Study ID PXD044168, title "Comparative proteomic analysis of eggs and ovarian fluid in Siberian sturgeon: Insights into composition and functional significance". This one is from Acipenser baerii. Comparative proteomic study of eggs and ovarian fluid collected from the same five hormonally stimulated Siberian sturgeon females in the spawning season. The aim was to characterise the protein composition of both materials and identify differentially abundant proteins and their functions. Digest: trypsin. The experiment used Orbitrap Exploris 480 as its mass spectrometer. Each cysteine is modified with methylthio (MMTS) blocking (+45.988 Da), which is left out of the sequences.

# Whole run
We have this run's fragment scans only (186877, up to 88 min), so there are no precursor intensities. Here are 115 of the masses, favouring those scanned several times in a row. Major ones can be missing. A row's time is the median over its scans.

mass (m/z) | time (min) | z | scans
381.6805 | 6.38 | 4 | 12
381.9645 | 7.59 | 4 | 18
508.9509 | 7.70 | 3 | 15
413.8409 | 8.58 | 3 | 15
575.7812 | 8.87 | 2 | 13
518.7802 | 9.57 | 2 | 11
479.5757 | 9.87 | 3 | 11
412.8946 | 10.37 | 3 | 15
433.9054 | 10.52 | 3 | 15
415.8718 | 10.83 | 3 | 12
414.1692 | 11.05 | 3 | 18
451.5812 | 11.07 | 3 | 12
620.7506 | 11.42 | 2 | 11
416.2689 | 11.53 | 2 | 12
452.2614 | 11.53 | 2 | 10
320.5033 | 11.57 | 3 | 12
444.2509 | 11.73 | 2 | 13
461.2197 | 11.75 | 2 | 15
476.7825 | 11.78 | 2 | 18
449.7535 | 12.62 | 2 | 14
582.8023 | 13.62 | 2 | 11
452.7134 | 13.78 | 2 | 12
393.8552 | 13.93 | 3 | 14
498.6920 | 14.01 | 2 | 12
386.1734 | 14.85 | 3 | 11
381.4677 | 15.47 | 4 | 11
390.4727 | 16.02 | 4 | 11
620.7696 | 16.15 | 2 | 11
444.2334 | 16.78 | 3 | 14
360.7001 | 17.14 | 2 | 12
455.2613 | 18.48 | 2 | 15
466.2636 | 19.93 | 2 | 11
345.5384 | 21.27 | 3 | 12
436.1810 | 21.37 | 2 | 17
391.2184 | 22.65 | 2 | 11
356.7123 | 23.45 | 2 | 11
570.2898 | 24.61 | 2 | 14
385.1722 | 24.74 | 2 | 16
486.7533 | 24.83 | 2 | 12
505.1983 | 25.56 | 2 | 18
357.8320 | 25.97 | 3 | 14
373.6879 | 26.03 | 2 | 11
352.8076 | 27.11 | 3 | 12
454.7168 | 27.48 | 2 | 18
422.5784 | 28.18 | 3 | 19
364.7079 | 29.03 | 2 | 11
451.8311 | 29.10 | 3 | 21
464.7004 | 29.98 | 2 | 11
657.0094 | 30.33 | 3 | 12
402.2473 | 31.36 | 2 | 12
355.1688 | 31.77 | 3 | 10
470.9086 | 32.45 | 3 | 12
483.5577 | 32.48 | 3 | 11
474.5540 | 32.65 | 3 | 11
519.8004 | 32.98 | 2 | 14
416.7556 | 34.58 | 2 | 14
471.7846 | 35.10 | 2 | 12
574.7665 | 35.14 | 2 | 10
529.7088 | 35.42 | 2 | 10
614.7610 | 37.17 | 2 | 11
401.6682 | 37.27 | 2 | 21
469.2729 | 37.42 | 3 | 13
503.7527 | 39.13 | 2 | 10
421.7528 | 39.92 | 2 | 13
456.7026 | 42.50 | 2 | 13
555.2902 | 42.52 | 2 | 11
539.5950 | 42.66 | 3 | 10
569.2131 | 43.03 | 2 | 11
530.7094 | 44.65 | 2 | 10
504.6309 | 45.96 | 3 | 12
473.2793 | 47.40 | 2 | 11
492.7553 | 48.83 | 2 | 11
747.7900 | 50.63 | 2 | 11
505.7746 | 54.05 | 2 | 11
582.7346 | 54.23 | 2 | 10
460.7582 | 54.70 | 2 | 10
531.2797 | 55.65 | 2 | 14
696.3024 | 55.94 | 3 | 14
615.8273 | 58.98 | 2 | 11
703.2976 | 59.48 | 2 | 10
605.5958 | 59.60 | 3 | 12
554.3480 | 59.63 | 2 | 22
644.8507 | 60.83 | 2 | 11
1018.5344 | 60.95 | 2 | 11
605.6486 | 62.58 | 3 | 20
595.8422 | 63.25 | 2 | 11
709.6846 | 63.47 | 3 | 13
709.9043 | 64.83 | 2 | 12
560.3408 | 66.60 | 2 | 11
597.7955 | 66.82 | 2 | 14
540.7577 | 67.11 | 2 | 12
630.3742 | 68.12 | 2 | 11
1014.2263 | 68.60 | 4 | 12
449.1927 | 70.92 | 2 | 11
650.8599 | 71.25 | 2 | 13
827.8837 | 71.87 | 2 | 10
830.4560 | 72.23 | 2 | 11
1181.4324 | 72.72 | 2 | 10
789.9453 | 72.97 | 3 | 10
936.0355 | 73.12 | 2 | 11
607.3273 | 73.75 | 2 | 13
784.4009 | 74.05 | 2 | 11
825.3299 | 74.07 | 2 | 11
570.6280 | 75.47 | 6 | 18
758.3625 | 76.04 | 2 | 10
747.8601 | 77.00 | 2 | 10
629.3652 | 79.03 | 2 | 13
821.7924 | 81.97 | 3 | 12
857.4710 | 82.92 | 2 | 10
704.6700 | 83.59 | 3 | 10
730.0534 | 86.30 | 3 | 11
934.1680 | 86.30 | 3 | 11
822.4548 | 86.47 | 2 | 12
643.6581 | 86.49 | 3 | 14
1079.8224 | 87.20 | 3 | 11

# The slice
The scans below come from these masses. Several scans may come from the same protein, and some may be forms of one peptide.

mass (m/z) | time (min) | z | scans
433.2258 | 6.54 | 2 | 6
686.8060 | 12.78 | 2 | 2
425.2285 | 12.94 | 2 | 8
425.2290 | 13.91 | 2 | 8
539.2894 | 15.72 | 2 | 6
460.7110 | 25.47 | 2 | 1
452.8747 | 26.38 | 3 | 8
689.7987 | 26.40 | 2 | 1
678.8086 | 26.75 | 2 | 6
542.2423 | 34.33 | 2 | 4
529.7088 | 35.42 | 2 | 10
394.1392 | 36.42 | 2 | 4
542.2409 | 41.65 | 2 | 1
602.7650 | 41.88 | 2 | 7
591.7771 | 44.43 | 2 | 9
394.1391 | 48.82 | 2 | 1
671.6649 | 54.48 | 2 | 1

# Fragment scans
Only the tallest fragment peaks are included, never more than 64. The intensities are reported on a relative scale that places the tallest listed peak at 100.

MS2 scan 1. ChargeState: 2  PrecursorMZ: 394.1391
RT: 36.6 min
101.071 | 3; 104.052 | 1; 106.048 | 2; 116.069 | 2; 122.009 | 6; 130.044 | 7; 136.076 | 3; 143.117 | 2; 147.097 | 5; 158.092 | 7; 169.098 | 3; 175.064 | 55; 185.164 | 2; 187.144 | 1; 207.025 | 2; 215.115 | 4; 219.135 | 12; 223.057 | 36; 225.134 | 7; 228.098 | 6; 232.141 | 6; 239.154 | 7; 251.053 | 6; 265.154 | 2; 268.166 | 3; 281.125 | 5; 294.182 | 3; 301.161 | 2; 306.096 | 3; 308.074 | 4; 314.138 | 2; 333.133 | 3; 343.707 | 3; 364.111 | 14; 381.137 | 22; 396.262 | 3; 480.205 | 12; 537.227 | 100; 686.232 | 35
First choice: TCGVCGR
ID confidence: very strong
Marked peaks:
| m/z | ion |
|---|---|
| 232.14 | y2 |
| 381.14 | y3 |
| 480.21 | y4 |
| 537.23 | y5 |
| 686.23 | y6 |
| 251.05 | b2 |
| 308.07 | b3 |
| 158.09 | y1-NH3 |
| 215.12 | y2-NH3 |
| 364.11 | y3-NH3 |
| 223.06 | a2 |
| 207.03 | int CG |
| 306.10 | int CGV |

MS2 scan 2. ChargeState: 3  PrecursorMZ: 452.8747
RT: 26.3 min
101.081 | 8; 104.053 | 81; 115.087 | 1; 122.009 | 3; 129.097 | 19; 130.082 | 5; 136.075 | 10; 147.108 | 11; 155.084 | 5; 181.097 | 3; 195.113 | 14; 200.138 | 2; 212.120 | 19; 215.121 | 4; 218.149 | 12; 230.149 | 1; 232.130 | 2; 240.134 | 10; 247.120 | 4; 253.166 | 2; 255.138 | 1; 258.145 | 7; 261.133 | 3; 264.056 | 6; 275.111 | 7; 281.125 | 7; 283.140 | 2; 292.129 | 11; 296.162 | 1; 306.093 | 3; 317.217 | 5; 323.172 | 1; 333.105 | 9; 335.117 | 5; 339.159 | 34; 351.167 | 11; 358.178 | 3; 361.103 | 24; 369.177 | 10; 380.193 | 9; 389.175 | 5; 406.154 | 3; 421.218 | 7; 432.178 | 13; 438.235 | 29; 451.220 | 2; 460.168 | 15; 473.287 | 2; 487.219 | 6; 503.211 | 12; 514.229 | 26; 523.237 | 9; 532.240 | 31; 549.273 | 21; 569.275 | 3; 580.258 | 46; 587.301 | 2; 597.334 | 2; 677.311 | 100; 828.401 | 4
First choice: KEYQMPGGCVAK
ID confidence: very strong
Marked peaks:
| m/z | ion |
|---|---|
| 218.15 | y2 |
| 317.22 | y3 |
| 523.24 | y5 |
| 580.26 | y6 |
| 677.31 | y7 |
| 339.16 | y7++ |
| 258.15 | b2 |
| 200.14 | y2-H2O |
| 240.13 | b2-H2O |
| 532.24 | b4-NH3 |
| 230.15 | a2 |
| 292.13 | int YQ |
| 306.09 | int GCV |
| 361.10 | int PGGC |
| 460.17 | int PGGCV |
| 104.05 | imm(M) |
| 136.08 | imm(Y) |

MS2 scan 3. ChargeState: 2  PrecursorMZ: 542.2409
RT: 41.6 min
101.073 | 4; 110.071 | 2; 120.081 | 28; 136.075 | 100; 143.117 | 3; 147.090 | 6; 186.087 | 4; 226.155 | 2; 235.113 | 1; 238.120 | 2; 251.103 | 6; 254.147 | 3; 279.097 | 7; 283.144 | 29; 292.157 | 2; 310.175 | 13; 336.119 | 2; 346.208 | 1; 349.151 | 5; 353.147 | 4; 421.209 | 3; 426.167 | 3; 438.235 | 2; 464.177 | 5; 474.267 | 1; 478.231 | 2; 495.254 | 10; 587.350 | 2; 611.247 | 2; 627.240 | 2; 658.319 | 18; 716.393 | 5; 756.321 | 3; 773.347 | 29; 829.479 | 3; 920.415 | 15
First choice: YFDYGQYK
ID confidence: very strong
Marked peaks:
| m/z | ion |
|---|---|
| 310.18 | y2 |
| 438.24 | y3 |
| 495.25 | y4 |
| 658.32 | y5 |
| 773.35 | y6 |
| 920.42 | y7 |
| 426.17 | b3 |
| 421.21 | y3-NH3 |
| 478.23 | y4-NH3 |
| 756.32 | y6-NH3 |
| 283.14 | a2 |
| 186.09 | int GQ |
| 251.10 | int DY-CO |
| 279.10 | int DY |
| 336.12 | int DYG |
| 349.15 | int YGQ |
| 464.18 | int DYGQ |
| 120.08 | imm(F) |
| 136.08 | imm(Y) |

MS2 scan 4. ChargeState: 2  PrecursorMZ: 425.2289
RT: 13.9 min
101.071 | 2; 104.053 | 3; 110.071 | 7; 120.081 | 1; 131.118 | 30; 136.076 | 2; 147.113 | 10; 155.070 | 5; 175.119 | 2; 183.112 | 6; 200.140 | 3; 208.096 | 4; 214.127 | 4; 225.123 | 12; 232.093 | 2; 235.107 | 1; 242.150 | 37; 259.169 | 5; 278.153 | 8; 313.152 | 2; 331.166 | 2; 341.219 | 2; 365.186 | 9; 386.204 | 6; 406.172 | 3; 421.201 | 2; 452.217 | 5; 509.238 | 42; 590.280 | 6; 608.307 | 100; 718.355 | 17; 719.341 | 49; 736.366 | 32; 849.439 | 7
First choice: IQVGSSMK
ID confidence: very strong
Marked peaks:
| m/z | ion |
|---|---|
| 147.11 | y1 |
| 278.15 | y2 |
| 365.19 | y3 |
| 452.22 | y4 |
| 509.24 | y5 |
| 608.31 | y6 |
| 736.37 | y7 |
| 242.15 | b2 |
| 341.22 | b3 |
| 718.36 | y7-H2O |
| 719.34 | y7-NH3 |
| 225.12 | b2-NH3 |
| 232.09 | int GSS |
| 101.07 | imm(Q) |
| 104.05 | imm(M) |

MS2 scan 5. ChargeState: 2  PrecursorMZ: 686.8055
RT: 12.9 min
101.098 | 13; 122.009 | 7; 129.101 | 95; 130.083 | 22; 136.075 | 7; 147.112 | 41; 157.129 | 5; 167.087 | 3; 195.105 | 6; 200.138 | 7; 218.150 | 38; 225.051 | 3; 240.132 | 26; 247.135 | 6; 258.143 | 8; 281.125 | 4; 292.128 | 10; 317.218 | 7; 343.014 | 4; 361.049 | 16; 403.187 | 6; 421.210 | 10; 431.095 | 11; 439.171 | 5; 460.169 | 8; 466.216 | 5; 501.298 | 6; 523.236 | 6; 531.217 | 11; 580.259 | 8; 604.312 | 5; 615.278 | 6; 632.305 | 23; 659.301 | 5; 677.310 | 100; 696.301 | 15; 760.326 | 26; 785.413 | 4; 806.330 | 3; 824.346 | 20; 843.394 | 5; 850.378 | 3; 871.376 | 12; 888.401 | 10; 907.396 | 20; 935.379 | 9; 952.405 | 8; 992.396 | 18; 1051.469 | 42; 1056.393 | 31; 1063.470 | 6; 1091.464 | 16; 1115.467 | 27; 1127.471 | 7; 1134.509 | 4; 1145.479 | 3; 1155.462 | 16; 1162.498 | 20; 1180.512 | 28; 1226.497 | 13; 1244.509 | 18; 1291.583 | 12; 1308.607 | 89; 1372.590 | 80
Relative to scan 2, the neutral mass is about 15.99 Da heavier. The peaks in common include that scan's b2, y2, y3, y5, y6 and y7.
First choice: KEYQM[+15.9949]PGGCVAK
ID confidence: very strong
Marked peaks:
| m/z | ion |
|---|---|
| 147.11 | y1 |
| 218.15 | y2 |
| 317.22 | y3 |
| 466.22 | y4 |
| 523.24 | y5 |
| 580.26 | y6 |
| 677.31 | y7 |
| 824.35 | y8 |
| 952.41 | y9 |
| 1115.47 | y10 |
| 1244.51 | y11 |
| 258.14 | b2 |
| 421.21 | b3 |
| 696.30 | b5 |
| 850.38 | b7 |
| 907.40 | b8 |
| 1056.39 | b9 |
| 1155.46 | b10 |
| 1226.50 | b11 |
| 129.10 | y1-H2O |
| 200.14 | y2-H2O |
| 888.40 | y9-CH4SO |
| 935.38 | y9-NH3 |
| 1051.47 | y10-CH4SO |
| 1180.51 | y11-CH4SO |
| 240.13 | b2-H2O |
| 632.31 | b5-CH4SO |
| 843.39 | b8-CH4SO |
| 992.40 | b9-CH4SO |
| 1091.46 | b10-CH4SO |
| 1162.50 | b11-CH4SO |
| 1127.47 | a10 |
| 460.17 | int PGGCV |
| 136.08 | imm(Y) |

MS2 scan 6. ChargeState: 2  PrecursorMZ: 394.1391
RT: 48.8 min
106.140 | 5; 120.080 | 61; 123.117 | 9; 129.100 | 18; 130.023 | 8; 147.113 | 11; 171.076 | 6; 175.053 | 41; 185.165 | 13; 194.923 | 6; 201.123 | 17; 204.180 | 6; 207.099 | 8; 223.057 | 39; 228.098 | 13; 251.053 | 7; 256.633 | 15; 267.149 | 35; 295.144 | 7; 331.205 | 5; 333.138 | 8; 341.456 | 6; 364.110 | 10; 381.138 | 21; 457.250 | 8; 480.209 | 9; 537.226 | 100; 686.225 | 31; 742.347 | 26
The same precursor as scan 1, but 12 min later. The peaks in common include that scan's b2, y3, y4, y5 and y6.
First choice: TCGVCGR
ID confidence: very strong
Marked peaks:
| m/z | ion |
|---|---|
| 381.14 | y3 |
| 480.21 | y4 |
| 537.23 | y5 |
| 686.23 | y6 |
| 251.05 | b2 |
| 364.11 | y3-NH3 |
| 223.06 | a2 |

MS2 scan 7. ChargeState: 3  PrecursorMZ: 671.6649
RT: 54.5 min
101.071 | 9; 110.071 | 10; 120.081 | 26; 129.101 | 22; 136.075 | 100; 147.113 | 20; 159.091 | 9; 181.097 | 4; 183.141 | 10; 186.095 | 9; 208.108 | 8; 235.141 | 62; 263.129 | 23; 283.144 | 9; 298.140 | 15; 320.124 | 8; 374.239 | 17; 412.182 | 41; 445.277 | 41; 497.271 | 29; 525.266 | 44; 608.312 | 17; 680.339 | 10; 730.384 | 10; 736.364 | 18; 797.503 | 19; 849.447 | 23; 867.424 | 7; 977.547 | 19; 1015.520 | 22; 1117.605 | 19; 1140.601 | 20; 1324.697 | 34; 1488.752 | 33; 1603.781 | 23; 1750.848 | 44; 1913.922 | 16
Compared with scan 4, the neutral mass is about 1163.53 Da heavier. The peaks in common include that scan's y1, y6 and y7.
First choice: VYFDYGQYKIQVGSSMK
ID confidence: very strong
Marked peaks:
| m/z | ion |
|---|---|
| 147.11 | y1 |
| 608.31 | y6 |
| 736.36 | y7 |
| 849.45 | y8 |
| 977.55 | y9 |
| 1140.60 | y10 |
| 1488.75 | y13 |
| 1603.78 | y14 |
| 1750.85 | y15 |
| 1913.92 | y16 |
| 129.10 | y1-H2O |
| 867.42 | y15-NH3++ |
| 235.14 | a2 |
| 101.07 | imm(Q) |
| 120.08 | imm(F) |
| 136.08 | imm(Y) |

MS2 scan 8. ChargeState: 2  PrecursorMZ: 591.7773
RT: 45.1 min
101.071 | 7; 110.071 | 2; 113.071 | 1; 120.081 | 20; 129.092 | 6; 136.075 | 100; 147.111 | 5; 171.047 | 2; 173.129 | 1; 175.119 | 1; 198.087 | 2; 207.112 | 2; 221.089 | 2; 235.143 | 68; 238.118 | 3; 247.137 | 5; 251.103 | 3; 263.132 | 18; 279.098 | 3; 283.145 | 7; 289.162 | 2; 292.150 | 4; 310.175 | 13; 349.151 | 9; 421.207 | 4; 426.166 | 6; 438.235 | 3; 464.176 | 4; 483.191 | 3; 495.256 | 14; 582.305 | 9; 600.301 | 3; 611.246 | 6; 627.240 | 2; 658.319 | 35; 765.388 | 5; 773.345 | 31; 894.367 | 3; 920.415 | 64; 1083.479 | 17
Against scan 3, the neutral mass is about 99.07 Da heavier. Recurring here: scan 3's y2, y3, y4, y5, y6 and y7.
First choice: VYFDYGQYK
ID confidence: very strong
Marked peaks:
| m/z | ion |
|---|---|
| 147.11 | y1 |
| 310.18 | y2 |
| 438.24 | y3 |
| 495.26 | y4 |
| 658.32 | y5 |
| 773.35 | y6 |
| 920.42 | y7 |
| 1083.48 | y8 |
| 421.21 | y3-NH3 |
| 235.14 | a2 |
| 251.10 | int DY-CO |
| 279.10 | int DY |
| 349.15 | int YGQ |
| 426.17 | int YFD |
| 464.18 | int DYGQ |
| 101.07 | imm(Q) |
| 120.08 | imm(F) |
| 136.08 | imm(Y) |

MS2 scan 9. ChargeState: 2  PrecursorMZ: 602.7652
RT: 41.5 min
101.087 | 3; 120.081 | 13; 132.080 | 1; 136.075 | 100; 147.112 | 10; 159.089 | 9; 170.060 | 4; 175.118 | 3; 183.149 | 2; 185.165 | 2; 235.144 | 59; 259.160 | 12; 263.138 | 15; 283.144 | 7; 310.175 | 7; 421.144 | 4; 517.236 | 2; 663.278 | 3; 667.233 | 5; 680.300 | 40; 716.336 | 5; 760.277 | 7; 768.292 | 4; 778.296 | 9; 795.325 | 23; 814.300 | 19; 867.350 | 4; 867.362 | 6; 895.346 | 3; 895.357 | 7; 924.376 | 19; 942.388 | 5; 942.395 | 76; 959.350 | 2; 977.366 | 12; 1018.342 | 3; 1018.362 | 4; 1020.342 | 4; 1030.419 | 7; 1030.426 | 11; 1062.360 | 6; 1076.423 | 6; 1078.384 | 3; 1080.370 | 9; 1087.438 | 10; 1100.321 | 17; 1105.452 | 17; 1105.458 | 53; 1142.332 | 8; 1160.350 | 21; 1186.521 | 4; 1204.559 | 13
First choice: no peptide assigned

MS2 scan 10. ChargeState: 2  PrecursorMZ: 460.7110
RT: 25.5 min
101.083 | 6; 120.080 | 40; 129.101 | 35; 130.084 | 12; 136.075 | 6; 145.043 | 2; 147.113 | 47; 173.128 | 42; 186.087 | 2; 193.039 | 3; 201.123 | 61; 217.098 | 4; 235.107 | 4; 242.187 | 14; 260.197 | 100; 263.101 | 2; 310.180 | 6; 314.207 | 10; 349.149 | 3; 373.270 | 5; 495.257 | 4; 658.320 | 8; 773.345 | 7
Compared with scan 3, this peptide measures about 163.06 Da lighter. Shared peaks include scan 3's y2, y4, y5 and y6. Moved by the same mass: scan 3's b3 to 263.10 (b2 here).
First choice: FDYGQYK
ID confidence: very strong
Marked peaks:
| m/z | ion |
|---|---|
| 147.11 | y1 |
| 310.18 | y2 |
| 495.26 | y4 |
| 658.32 | y5 |
| 773.35 | y6 |
| 263.10 | b2 |
| 129.10 | y1-H2O |
| 130.08 | y1-NH3 |
| 235.11 | a2 |
| 349.15 | int YGQ |
| 120.08 | imm(F) |
| 136.08 | imm(Y) |

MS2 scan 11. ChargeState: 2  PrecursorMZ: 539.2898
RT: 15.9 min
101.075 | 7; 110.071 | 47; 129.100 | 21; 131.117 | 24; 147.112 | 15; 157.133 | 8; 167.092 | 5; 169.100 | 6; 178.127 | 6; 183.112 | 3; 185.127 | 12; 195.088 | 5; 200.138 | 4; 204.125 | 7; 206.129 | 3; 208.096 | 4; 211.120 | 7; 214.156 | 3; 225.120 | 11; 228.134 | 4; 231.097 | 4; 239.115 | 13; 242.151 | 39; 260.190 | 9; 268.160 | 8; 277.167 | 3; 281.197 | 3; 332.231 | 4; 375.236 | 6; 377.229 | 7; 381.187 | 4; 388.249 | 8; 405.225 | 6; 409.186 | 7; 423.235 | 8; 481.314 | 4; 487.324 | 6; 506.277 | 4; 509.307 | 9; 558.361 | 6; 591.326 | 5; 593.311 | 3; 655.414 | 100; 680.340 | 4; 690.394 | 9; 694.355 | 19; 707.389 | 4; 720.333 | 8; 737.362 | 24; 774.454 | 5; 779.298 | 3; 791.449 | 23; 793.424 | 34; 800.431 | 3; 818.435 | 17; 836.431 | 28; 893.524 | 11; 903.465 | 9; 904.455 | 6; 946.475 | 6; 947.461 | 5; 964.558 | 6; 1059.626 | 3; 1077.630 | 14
Relative to scan 4, this peptide measures about 228.12 Da heavier. The peaks in common include scan 4's b2 and y1. Moved by the same mass: that scan's y2 to 506.28 (y4 here), y3 to 593.31 (y5 here), y4 to 680.34 (y6 here), y5 to 737.36 (y7 here), y6 to 836.43 (y8 here).
First choice: IQVGSSMK[+43.0058]GK
ID confidence: strong
Marked peaks:
| m/z | ion |
|---|---|
| 147.11 | y1 |
| 375.24 | y3 |
| 506.28 | y4 |
| 593.31 | y5 |
| 680.34 | y6 |
| 737.36 | y7 |
| 836.43 | y8 |
| 242.15 | b2 |
| 720.33 | y7-NH3 |
| 946.48 | y9-H2O |
| 947.46 | y9-NH3 |
| 214.16 | a2 |

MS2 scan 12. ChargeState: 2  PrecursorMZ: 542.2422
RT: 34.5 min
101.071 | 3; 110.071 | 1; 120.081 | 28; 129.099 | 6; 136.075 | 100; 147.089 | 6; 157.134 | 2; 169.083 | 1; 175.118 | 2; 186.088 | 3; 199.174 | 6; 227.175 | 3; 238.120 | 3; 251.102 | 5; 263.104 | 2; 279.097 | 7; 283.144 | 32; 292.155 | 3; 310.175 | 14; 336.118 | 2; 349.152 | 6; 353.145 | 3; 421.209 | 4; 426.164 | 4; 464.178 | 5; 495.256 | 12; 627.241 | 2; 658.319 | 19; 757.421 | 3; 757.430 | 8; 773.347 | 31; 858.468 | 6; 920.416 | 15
Same precursor as scan 3, but 7 min earlier. The peaks in common include scan 3's b3, y2, y4, y5, y6 and y7.
First choice: YFDYGQYK
ID confidence: very strong
Marked peaks:
| m/z | ion |
|---|---|
| 310.18 | y2 |
| 495.26 | y4 |
| 658.32 | y5 |
| 773.35 | y6 |
| 920.42 | y7 |
| 426.16 | b3 |
| 421.21 | y3-NH3 |
| 283.14 | a2 |
| 186.09 | int GQ |
| 251.10 | int DY-CO |
| 263.10 | int FD |
| 279.10 | int DY |
| 336.12 | int DYG |
| 349.15 | int YGQ |
| 464.18 | int DYGQ |
| 101.07 | imm(Q) |
| 120.08 | imm(F) |
| 136.08 | imm(Y) |

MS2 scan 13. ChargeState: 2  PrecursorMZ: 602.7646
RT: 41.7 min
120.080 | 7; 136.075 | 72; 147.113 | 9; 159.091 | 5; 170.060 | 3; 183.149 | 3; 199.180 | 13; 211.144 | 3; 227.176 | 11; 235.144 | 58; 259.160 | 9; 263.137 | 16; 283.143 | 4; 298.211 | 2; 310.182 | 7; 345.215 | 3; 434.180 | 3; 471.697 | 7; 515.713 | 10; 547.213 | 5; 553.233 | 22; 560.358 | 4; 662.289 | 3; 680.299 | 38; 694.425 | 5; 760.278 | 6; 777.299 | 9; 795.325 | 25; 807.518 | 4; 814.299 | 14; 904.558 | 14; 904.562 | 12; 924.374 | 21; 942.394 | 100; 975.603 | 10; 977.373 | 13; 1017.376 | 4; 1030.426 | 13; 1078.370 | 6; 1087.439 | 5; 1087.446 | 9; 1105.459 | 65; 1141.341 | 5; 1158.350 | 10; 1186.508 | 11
Compared with scan 8, the neutral mass is about 21.97 Da heavier. The peaks in common include scan 8's y1. Moved by the same mass: that scan's y6 to 795.33, y7 to 942.39, y8 to 1105.46.
First choice: VYFDYGQYK plus a sodium ion in place of a proton (+21.982 Da), site not determined
ID confidence: strong
Marked peaks:
| m/z | ion |
|---|---|
| 147.11 | y1 |
| 795.33 | y6 |
| 942.39 | y7 |
| 471.70 | y7++ |
| 1105.46 | y8 |
| 553.23 | y8++ |
| 263.14 | b2 |
| 547.21 | b4 |
| 924.37 | y7-H2O |
| 1087.45 | y8-H2O |
| 235.14 | a2 |
| 120.08 | imm(F) |
| 136.08 | imm(Y) |

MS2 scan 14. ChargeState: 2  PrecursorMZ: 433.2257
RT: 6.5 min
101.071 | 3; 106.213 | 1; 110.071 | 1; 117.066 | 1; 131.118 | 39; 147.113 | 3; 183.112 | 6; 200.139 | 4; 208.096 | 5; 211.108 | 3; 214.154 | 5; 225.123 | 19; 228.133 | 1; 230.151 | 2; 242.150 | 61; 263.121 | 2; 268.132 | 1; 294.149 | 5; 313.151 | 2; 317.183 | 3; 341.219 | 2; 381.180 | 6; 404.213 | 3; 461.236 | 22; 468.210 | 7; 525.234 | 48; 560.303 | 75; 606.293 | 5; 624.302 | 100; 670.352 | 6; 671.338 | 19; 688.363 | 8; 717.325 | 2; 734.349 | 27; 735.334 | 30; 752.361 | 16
Compared with scan 4, the neutral mass is about 15.99 Da heavier. Recurring here: scan 4's b2, b3 and y1. Shifted by that mass: scan 4's y2 to 294.15, y3 to 381.18, y4 to 468.21, y5 to 525.23, y6 to 624.30.
First choice: IQVGSSM[+15.9949]K
ID confidence: very strong
Marked peaks:
| m/z | ion |
|---|---|
| 147.11 | y1 |
| 294.15 | y2 |
| 381.18 | y3 |
| 468.21 | y4 |
| 525.23 | y5 |
| 263.12 | y5++ |
| 624.30 | y6 |
| 752.36 | y7 |
| 242.15 | b2 |
| 341.22 | b3 |
| 230.15 | y2-CH4SO |
| 317.18 | y3-CH4SO |
| 404.21 | y4-CH4SO |
| 461.24 | y5-CH4SO |
| 560.30 | y6-CH4SO |
| 606.29 | y6-H2O |
| 688.36 | y7-CH4SO |
| 734.35 | y7-H2O |
| 735.33 | y7-NH3 |
| 225.12 | b2-NH3 |
| 214.15 | a2 |
| 200.14 | int QV-CO |
| 228.13 | int QV |
| 101.07 | imm(Q) |

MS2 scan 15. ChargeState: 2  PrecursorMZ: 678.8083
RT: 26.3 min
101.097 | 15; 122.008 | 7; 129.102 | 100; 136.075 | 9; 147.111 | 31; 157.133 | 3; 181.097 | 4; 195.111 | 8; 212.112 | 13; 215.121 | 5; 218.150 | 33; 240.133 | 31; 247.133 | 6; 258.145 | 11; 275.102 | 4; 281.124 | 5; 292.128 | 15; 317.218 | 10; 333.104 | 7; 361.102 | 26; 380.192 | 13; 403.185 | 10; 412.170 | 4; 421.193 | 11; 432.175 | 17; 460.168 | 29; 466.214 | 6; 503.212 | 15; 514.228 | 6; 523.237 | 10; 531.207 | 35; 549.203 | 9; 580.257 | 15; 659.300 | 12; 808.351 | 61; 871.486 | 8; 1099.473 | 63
The same neutral mass as scan 2, at another charge and at about the same time. Recurring here: scan 2's b2, y2, y3, y5 and y6.
First choice: KEYQMPGGCVAK
ID confidence: very strong
Marked peaks:
| m/z | ion |
|---|---|
| 147.11 | y1 |
| 218.15 | y2 |
| 317.22 | y3 |
| 466.21 | y4 |
| 523.24 | y5 |
| 580.26 | y6 |
| 808.35 | y8 |
| 1099.47 | y10 |
| 258.15 | b2 |
| 129.10 | y1-H2O |
| 240.13 | b2-H2O |
| 292.13 | int YQ |
| 361.10 | int PGGC |
| 460.17 | int PGGCV |
| 531.21 | int PGGCVA |
| 136.08 | imm(Y) |

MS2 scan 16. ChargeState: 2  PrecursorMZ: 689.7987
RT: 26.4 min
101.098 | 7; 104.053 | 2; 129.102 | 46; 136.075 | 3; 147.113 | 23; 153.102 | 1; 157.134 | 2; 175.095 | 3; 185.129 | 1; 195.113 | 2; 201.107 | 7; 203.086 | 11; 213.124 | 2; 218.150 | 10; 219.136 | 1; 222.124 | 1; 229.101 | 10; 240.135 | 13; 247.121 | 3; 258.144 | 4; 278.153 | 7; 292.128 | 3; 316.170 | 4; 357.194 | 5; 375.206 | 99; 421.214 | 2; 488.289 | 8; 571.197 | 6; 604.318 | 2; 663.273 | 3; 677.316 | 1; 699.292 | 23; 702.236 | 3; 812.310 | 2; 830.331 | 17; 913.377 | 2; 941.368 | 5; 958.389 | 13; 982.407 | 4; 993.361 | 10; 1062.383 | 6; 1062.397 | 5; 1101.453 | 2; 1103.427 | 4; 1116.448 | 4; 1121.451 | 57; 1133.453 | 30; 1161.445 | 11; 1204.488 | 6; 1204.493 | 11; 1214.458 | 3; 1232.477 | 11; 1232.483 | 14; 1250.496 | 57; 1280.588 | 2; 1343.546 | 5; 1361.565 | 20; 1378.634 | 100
First choice: no peptide assigned

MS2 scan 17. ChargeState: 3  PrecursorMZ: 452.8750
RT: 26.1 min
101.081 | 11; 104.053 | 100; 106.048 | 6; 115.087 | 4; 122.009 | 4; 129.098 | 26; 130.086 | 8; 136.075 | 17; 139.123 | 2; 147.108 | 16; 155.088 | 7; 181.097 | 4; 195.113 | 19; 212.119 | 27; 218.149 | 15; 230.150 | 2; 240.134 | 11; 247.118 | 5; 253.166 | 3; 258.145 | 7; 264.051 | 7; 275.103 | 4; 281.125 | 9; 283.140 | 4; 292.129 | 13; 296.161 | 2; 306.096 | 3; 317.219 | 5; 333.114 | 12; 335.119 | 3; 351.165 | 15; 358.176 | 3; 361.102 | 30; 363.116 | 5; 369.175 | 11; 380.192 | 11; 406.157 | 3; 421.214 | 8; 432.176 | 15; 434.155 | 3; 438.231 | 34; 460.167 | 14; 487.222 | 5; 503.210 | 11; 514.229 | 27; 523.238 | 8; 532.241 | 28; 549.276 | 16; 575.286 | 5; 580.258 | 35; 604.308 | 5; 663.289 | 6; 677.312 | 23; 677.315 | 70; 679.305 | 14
Same precursor as scan 2 and at about the same time. The peaks in common include that scan's b2, y2, y3, y5, y6 and y7.
First choice: KEYQMPGGCVAK
ID confidence: very strong
Marked peaks:
| m/z | ion |
|---|---|
| 218.15 | y2 |
| 317.22 | y3 |
| 523.24 | y5 |
| 580.26 | y6 |
| 677.31 | y7 |
| 258.15 | b2 |
| 421.21 | b3 |
| 130.09 | y1-NH3 |
| 240.13 | b2-H2O |
| 532.24 | b4-NH3 |
| 663.29 | b5-NH3 |
| 230.15 | a2 |
| 306.10 | int GCV |
| 361.10 | int PGGC |
| 363.12 | int GGCV |
| 460.17 | int PGGCV |
| 104.05 | imm(M) |
| 136.08 | imm(Y) |

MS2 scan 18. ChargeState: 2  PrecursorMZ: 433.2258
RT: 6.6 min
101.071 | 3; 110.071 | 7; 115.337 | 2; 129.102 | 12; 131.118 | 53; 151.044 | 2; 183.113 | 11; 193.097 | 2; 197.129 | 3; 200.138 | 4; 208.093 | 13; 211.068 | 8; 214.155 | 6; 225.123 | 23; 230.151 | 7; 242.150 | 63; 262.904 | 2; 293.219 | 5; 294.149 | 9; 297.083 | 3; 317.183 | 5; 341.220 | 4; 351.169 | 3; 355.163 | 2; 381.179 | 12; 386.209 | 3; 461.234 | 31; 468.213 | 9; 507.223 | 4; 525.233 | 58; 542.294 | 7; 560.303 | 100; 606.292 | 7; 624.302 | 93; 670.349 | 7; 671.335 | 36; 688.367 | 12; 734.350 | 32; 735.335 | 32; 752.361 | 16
Same precursor as scan 14 and at about the same time. The peaks in common include scan 14's b2, b3, y2, y3, y4, y5, y6 and y7.
First choice: IQVGSSM[+15.9949]K
ID confidence: very strong
Marked peaks:
| m/z | ion |
|---|---|
| 294.15 | y2 |
| 381.18 | y3 |
| 468.21 | y4 |
| 525.23 | y5 |
| 624.30 | y6 |
| 752.36 | y7 |
| 242.15 | b2 |
| 341.22 | b3 |
| 129.10 | y1-H2O |
| 230.15 | y2-CH4SO |
| 317.18 | y3-CH4SO |
| 461.23 | y5-CH4SO |
| 507.22 | y5-H2O |
| 560.30 | y6-CH4SO |
| 606.29 | y6-H2O |
| 688.37 | y7-CH4SO |
| 734.35 | y7-H2O |
| 735.34 | y7-NH3 |
| 225.12 | b2-NH3 |
| 214.16 | a2 |
| 101.07 | imm(Q) |

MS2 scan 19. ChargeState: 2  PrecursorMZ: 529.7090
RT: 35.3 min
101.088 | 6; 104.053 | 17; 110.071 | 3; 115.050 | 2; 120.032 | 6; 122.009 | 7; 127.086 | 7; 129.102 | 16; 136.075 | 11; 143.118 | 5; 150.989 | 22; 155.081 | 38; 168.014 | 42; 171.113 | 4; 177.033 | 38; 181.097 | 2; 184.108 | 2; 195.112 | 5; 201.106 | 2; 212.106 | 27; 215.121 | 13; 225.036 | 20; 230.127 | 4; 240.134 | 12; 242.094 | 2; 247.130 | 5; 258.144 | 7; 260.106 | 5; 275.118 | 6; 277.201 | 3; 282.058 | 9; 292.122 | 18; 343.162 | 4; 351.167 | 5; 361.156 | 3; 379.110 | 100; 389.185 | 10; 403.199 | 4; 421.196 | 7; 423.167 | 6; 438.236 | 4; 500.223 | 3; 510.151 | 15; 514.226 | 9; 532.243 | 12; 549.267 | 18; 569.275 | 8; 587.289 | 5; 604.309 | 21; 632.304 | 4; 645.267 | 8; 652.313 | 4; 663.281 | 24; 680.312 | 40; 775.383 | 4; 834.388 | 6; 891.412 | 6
Compared with scan 15, this peptide measures about 298.20 Da lighter. Recurring here: that scan's b2. Moved by the same mass: scan 15's y4 to 168.01 (y1 here), y5 to 225.04 (y2 here), y6 to 282.06 (y3 here), y8 to 510.15 (y5 here).
First choice: KEYQMPGGC
ID confidence: very strong
Marked peaks:
| m/z | ion |
|---|---|
| 168.01 | y1 |
| 225.04 | y2 |
| 282.06 | y3 |
| 379.11 | y4 |
| 510.15 | y5 |
| 258.14 | b2 |
| 549.27 | b4 |
| 680.31 | b5 |
| 389.19 | b6++ |
| 834.39 | b7 |
| 240.13 | b2-H2O |
| 403.20 | b3-H2O |
| 532.24 | b4-NH3 |
| 663.28 | b5-NH3 |
| 652.31 | a5 |
| 115.05 | int GG |
| 127.09 | int PG-CO |
| 155.08 | int PG |
| 260.11 | int QM |
| 423.17 | int YQM |
| 104.05 | imm(M) |
| 136.08 | imm(Y) |

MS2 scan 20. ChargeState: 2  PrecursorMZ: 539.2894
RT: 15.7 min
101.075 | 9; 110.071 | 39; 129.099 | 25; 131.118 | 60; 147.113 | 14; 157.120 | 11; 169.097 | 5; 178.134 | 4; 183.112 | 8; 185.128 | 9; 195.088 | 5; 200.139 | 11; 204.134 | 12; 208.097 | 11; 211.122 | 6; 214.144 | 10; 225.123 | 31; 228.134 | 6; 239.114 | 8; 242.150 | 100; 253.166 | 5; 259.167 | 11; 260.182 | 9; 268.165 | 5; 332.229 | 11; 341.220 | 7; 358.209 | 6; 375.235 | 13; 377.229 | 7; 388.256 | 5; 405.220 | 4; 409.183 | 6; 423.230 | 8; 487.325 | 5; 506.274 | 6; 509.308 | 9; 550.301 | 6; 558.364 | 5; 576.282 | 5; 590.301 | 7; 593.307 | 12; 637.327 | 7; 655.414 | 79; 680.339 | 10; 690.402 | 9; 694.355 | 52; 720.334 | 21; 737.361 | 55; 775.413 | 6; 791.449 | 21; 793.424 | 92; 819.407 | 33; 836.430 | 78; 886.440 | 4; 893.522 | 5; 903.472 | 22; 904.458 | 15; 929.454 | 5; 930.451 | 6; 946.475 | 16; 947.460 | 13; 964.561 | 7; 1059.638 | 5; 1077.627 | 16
The same precursor as scan 11 and at about the same time. Shared peaks include scan 11's b2, y1, y3, y4, y5, y6, y7 and y8.
First choice: IQVGSSMK[+43.0058]GK
ID confidence: strong
Marked peaks:
| m/z | ion |
|---|---|
| 147.11 | y1 |
| 204.13 | y2 |
| 375.24 | y3 |
| 506.27 | y4 |
| 593.31 | y5 |
| 680.34 | y6 |
| 737.36 | y7 |
| 836.43 | y8 |
| 242.15 | b2 |
| 341.22 | b3 |
| 358.21 | y3-NH3 |
| 576.28 | y5-NH3 |
| 720.33 | y7-NH3 |
| 819.41 | y8-NH3 |
| 946.48 | y9-H2O |
| 947.46 | y9-NH3 |
| 225.12 | b2-NH3 |

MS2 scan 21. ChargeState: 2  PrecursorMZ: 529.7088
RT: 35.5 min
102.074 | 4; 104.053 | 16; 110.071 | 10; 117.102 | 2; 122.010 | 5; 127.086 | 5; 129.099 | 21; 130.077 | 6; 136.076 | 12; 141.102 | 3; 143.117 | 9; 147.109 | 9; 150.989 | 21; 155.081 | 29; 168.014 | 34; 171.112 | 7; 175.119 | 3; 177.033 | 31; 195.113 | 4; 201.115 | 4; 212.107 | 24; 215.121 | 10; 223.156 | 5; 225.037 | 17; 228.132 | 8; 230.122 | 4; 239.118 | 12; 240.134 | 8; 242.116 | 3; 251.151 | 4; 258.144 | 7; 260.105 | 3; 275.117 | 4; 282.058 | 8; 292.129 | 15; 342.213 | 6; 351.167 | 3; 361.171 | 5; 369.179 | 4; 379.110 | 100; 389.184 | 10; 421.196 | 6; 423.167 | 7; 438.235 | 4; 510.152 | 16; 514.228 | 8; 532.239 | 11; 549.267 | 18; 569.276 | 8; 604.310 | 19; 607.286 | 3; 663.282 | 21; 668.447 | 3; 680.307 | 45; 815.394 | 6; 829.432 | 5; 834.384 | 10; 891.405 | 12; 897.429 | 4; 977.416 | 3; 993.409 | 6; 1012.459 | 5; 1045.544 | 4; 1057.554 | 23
Same precursor as scan 19 and at about the same time. Shared peaks include scan 19's b5, b6++, b7, y1, y2, y3, y4 and y5.
First choice: KEYQMPGGC
ID confidence: very strong
Marked peaks:
| m/z | ion |
|---|---|
| 168.01 | y1 |
| 225.04 | y2 |
| 282.06 | y3 |
| 379.11 | y4 |
| 510.15 | y5 |
| 258.14 | b2 |
| 549.27 | b4 |
| 680.31 | b5 |
| 389.18 | b6++ |
| 834.38 | b7 |
| 891.41 | b8 |
| 240.13 | b2-H2O |
| 532.24 | b4-NH3 |
| 663.28 | b5-NH3 |
| 127.09 | int PG-CO |
| 155.08 | int PG |
| 260.11 | int QM |
| 292.13 | int YQ |
| 423.17 | int YQM |
| 104.05 | imm(M) |
| 136.08 | imm(Y) |

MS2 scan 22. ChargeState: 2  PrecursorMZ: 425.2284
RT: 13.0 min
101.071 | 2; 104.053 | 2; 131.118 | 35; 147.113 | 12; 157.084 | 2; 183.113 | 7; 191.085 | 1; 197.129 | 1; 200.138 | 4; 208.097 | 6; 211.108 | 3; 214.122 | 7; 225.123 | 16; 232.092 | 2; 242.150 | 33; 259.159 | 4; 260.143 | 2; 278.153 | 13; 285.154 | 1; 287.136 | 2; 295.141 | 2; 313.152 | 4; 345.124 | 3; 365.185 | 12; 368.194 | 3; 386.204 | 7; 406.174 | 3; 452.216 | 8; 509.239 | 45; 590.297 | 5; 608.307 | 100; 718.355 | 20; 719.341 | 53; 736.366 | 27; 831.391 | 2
Same precursor as scan 4. The peaks in common include scan 4's b2, y1, y2, y3, y4, y5, y6 and y7.
First choice: IQVGSSMK
ID confidence: very strong
Marked peaks:
| m/z | ion |
|---|---|
| 147.11 | y1 |
| 278.15 | y2 |
| 365.19 | y3 |
| 452.22 | y4 |
| 509.24 | y5 |
| 608.31 | y6 |
| 736.37 | y7 |
| 242.15 | b2 |
| 260.14 | y2-H2O |
| 590.30 | y6-H2O |
| 718.36 | y7-H2O |
| 719.34 | y7-NH3 |
| 225.12 | b2-NH3 |
| 232.09 | int GSS |
| 285.15 | int QVG |
| 101.07 | imm(Q) |
| 104.05 | imm(M) |

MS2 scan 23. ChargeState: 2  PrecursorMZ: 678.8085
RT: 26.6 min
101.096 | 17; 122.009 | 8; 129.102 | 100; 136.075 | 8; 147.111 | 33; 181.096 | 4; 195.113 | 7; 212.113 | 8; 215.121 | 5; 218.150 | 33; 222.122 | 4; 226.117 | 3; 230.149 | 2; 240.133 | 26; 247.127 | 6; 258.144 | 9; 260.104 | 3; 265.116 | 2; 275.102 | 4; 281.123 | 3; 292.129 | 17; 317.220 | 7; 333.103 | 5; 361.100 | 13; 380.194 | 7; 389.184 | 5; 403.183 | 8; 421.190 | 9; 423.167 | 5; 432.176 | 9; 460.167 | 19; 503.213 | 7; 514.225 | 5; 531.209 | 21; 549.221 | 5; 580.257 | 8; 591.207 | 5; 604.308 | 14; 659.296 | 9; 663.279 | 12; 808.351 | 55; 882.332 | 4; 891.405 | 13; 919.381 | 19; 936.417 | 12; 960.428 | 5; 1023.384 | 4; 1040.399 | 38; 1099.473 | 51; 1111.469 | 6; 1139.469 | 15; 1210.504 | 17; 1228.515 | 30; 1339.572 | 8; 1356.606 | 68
The same neutral mass as scan 2, in a different charge state and at about the same time. Shared peaks include that scan's b2, y2, y3 and y6.
First choice: KEYQMPGGCVAK
ID confidence: very strong
Marked peaks:
| m/z | ion |
|---|---|
| 147.11 | y1 |
| 218.15 | y2 |
| 317.22 | y3 |
| 580.26 | y6 |
| 808.35 | y8 |
| 936.42 | y9 |
| 1099.47 | y10 |
| 1228.52 | y11 |
| 258.14 | b2 |
| 389.18 | b6++ |
| 891.41 | b8 |
| 1040.40 | b9 |
| 1139.47 | b10 |
| 1210.50 | b11 |
| 129.10 | y1-H2O |
| 919.38 | y9-NH3 |
| 240.13 | b2-H2O |
| 663.28 | b5-NH3 |
| 230.15 | a2 |
| 1111.47 | a10 |
| 1356.61 | precursor |
| 260.10 | int QM |
| 292.13 | int YQ |
| 361.10 | int PGGC |
| 423.17 | int YQM |
| 460.17 | int PGGCV |
| 136.08 | imm(Y) |

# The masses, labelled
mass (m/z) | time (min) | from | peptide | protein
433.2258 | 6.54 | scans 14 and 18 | IQVGSSM[+15.9949]K | Vitellogenin-like (A0AAD8G1Q3)
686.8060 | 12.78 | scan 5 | KEYQM[+15.9949]PGGCVAK | Vitellogenin-like (A0AAD8G1Q3)
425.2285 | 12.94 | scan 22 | IQVGSSMK | Vitellogenin-like (A0AAD8G1Q3)
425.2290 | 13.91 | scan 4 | IQVGSSMK | Vitellogenin-like (A0AAD8G1Q3)
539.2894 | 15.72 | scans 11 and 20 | IQVGSSMK[+43.0058]GK | Vitellogenin-like (A0AAD8G1Q3)
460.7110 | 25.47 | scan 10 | FDYGQYK | Vitellogenin-like (A0AAD8G1Q3)
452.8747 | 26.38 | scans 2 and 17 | KEYQMPGGCVAK | Vitellogenin-like (A0AAD8G1Q3)
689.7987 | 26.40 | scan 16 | unassigned | -
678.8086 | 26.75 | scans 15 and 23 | KEYQMPGGCVAK | Vitellogenin-like (A0AAD8G1Q3)
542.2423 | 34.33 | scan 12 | YFDYGQYK | Vitellogenin-like (A0AAD8G1Q3)
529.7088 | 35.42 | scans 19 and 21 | KEYQMPGGC | Vitellogenin-like (A0AAD8G1Q3)
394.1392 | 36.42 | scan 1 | TCGVCGR | Vitellogenin-like (A0AAD8G1Q3)
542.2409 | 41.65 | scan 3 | YFDYGQYK | Vitellogenin-like (A0AAD8G1Q3)
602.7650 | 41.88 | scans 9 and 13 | VYFDYGQYK with a sodium ion in place of a proton (+21.982 Da); the site is not settled | Vitellogenin-like (A0AAD8G1Q3)
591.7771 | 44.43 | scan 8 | VYFDYGQYK | Vitellogenin-like (A0AAD8G1Q3)
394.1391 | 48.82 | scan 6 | TCGVCGR | Vitellogenin-like (A0AAD8G1Q3)
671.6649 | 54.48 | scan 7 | VYFDYGQYKIQVGSSMK | Vitellogenin-like (A0AAD8G1Q3)

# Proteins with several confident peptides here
- Scans 1, 2, 3, 4, 5, 6, 7, 8, 10, 11, 12, 13, 14, 15, 17, 18, 19, 20, 21, 22 and 23: 9 peptides of Vitellogenin-like (AOXY_G13922, A0AAD8G1Q3, Acipenser oxyrinchus). These scans cover residues 1599-1624 and 1631-1642 of its 1749 residues.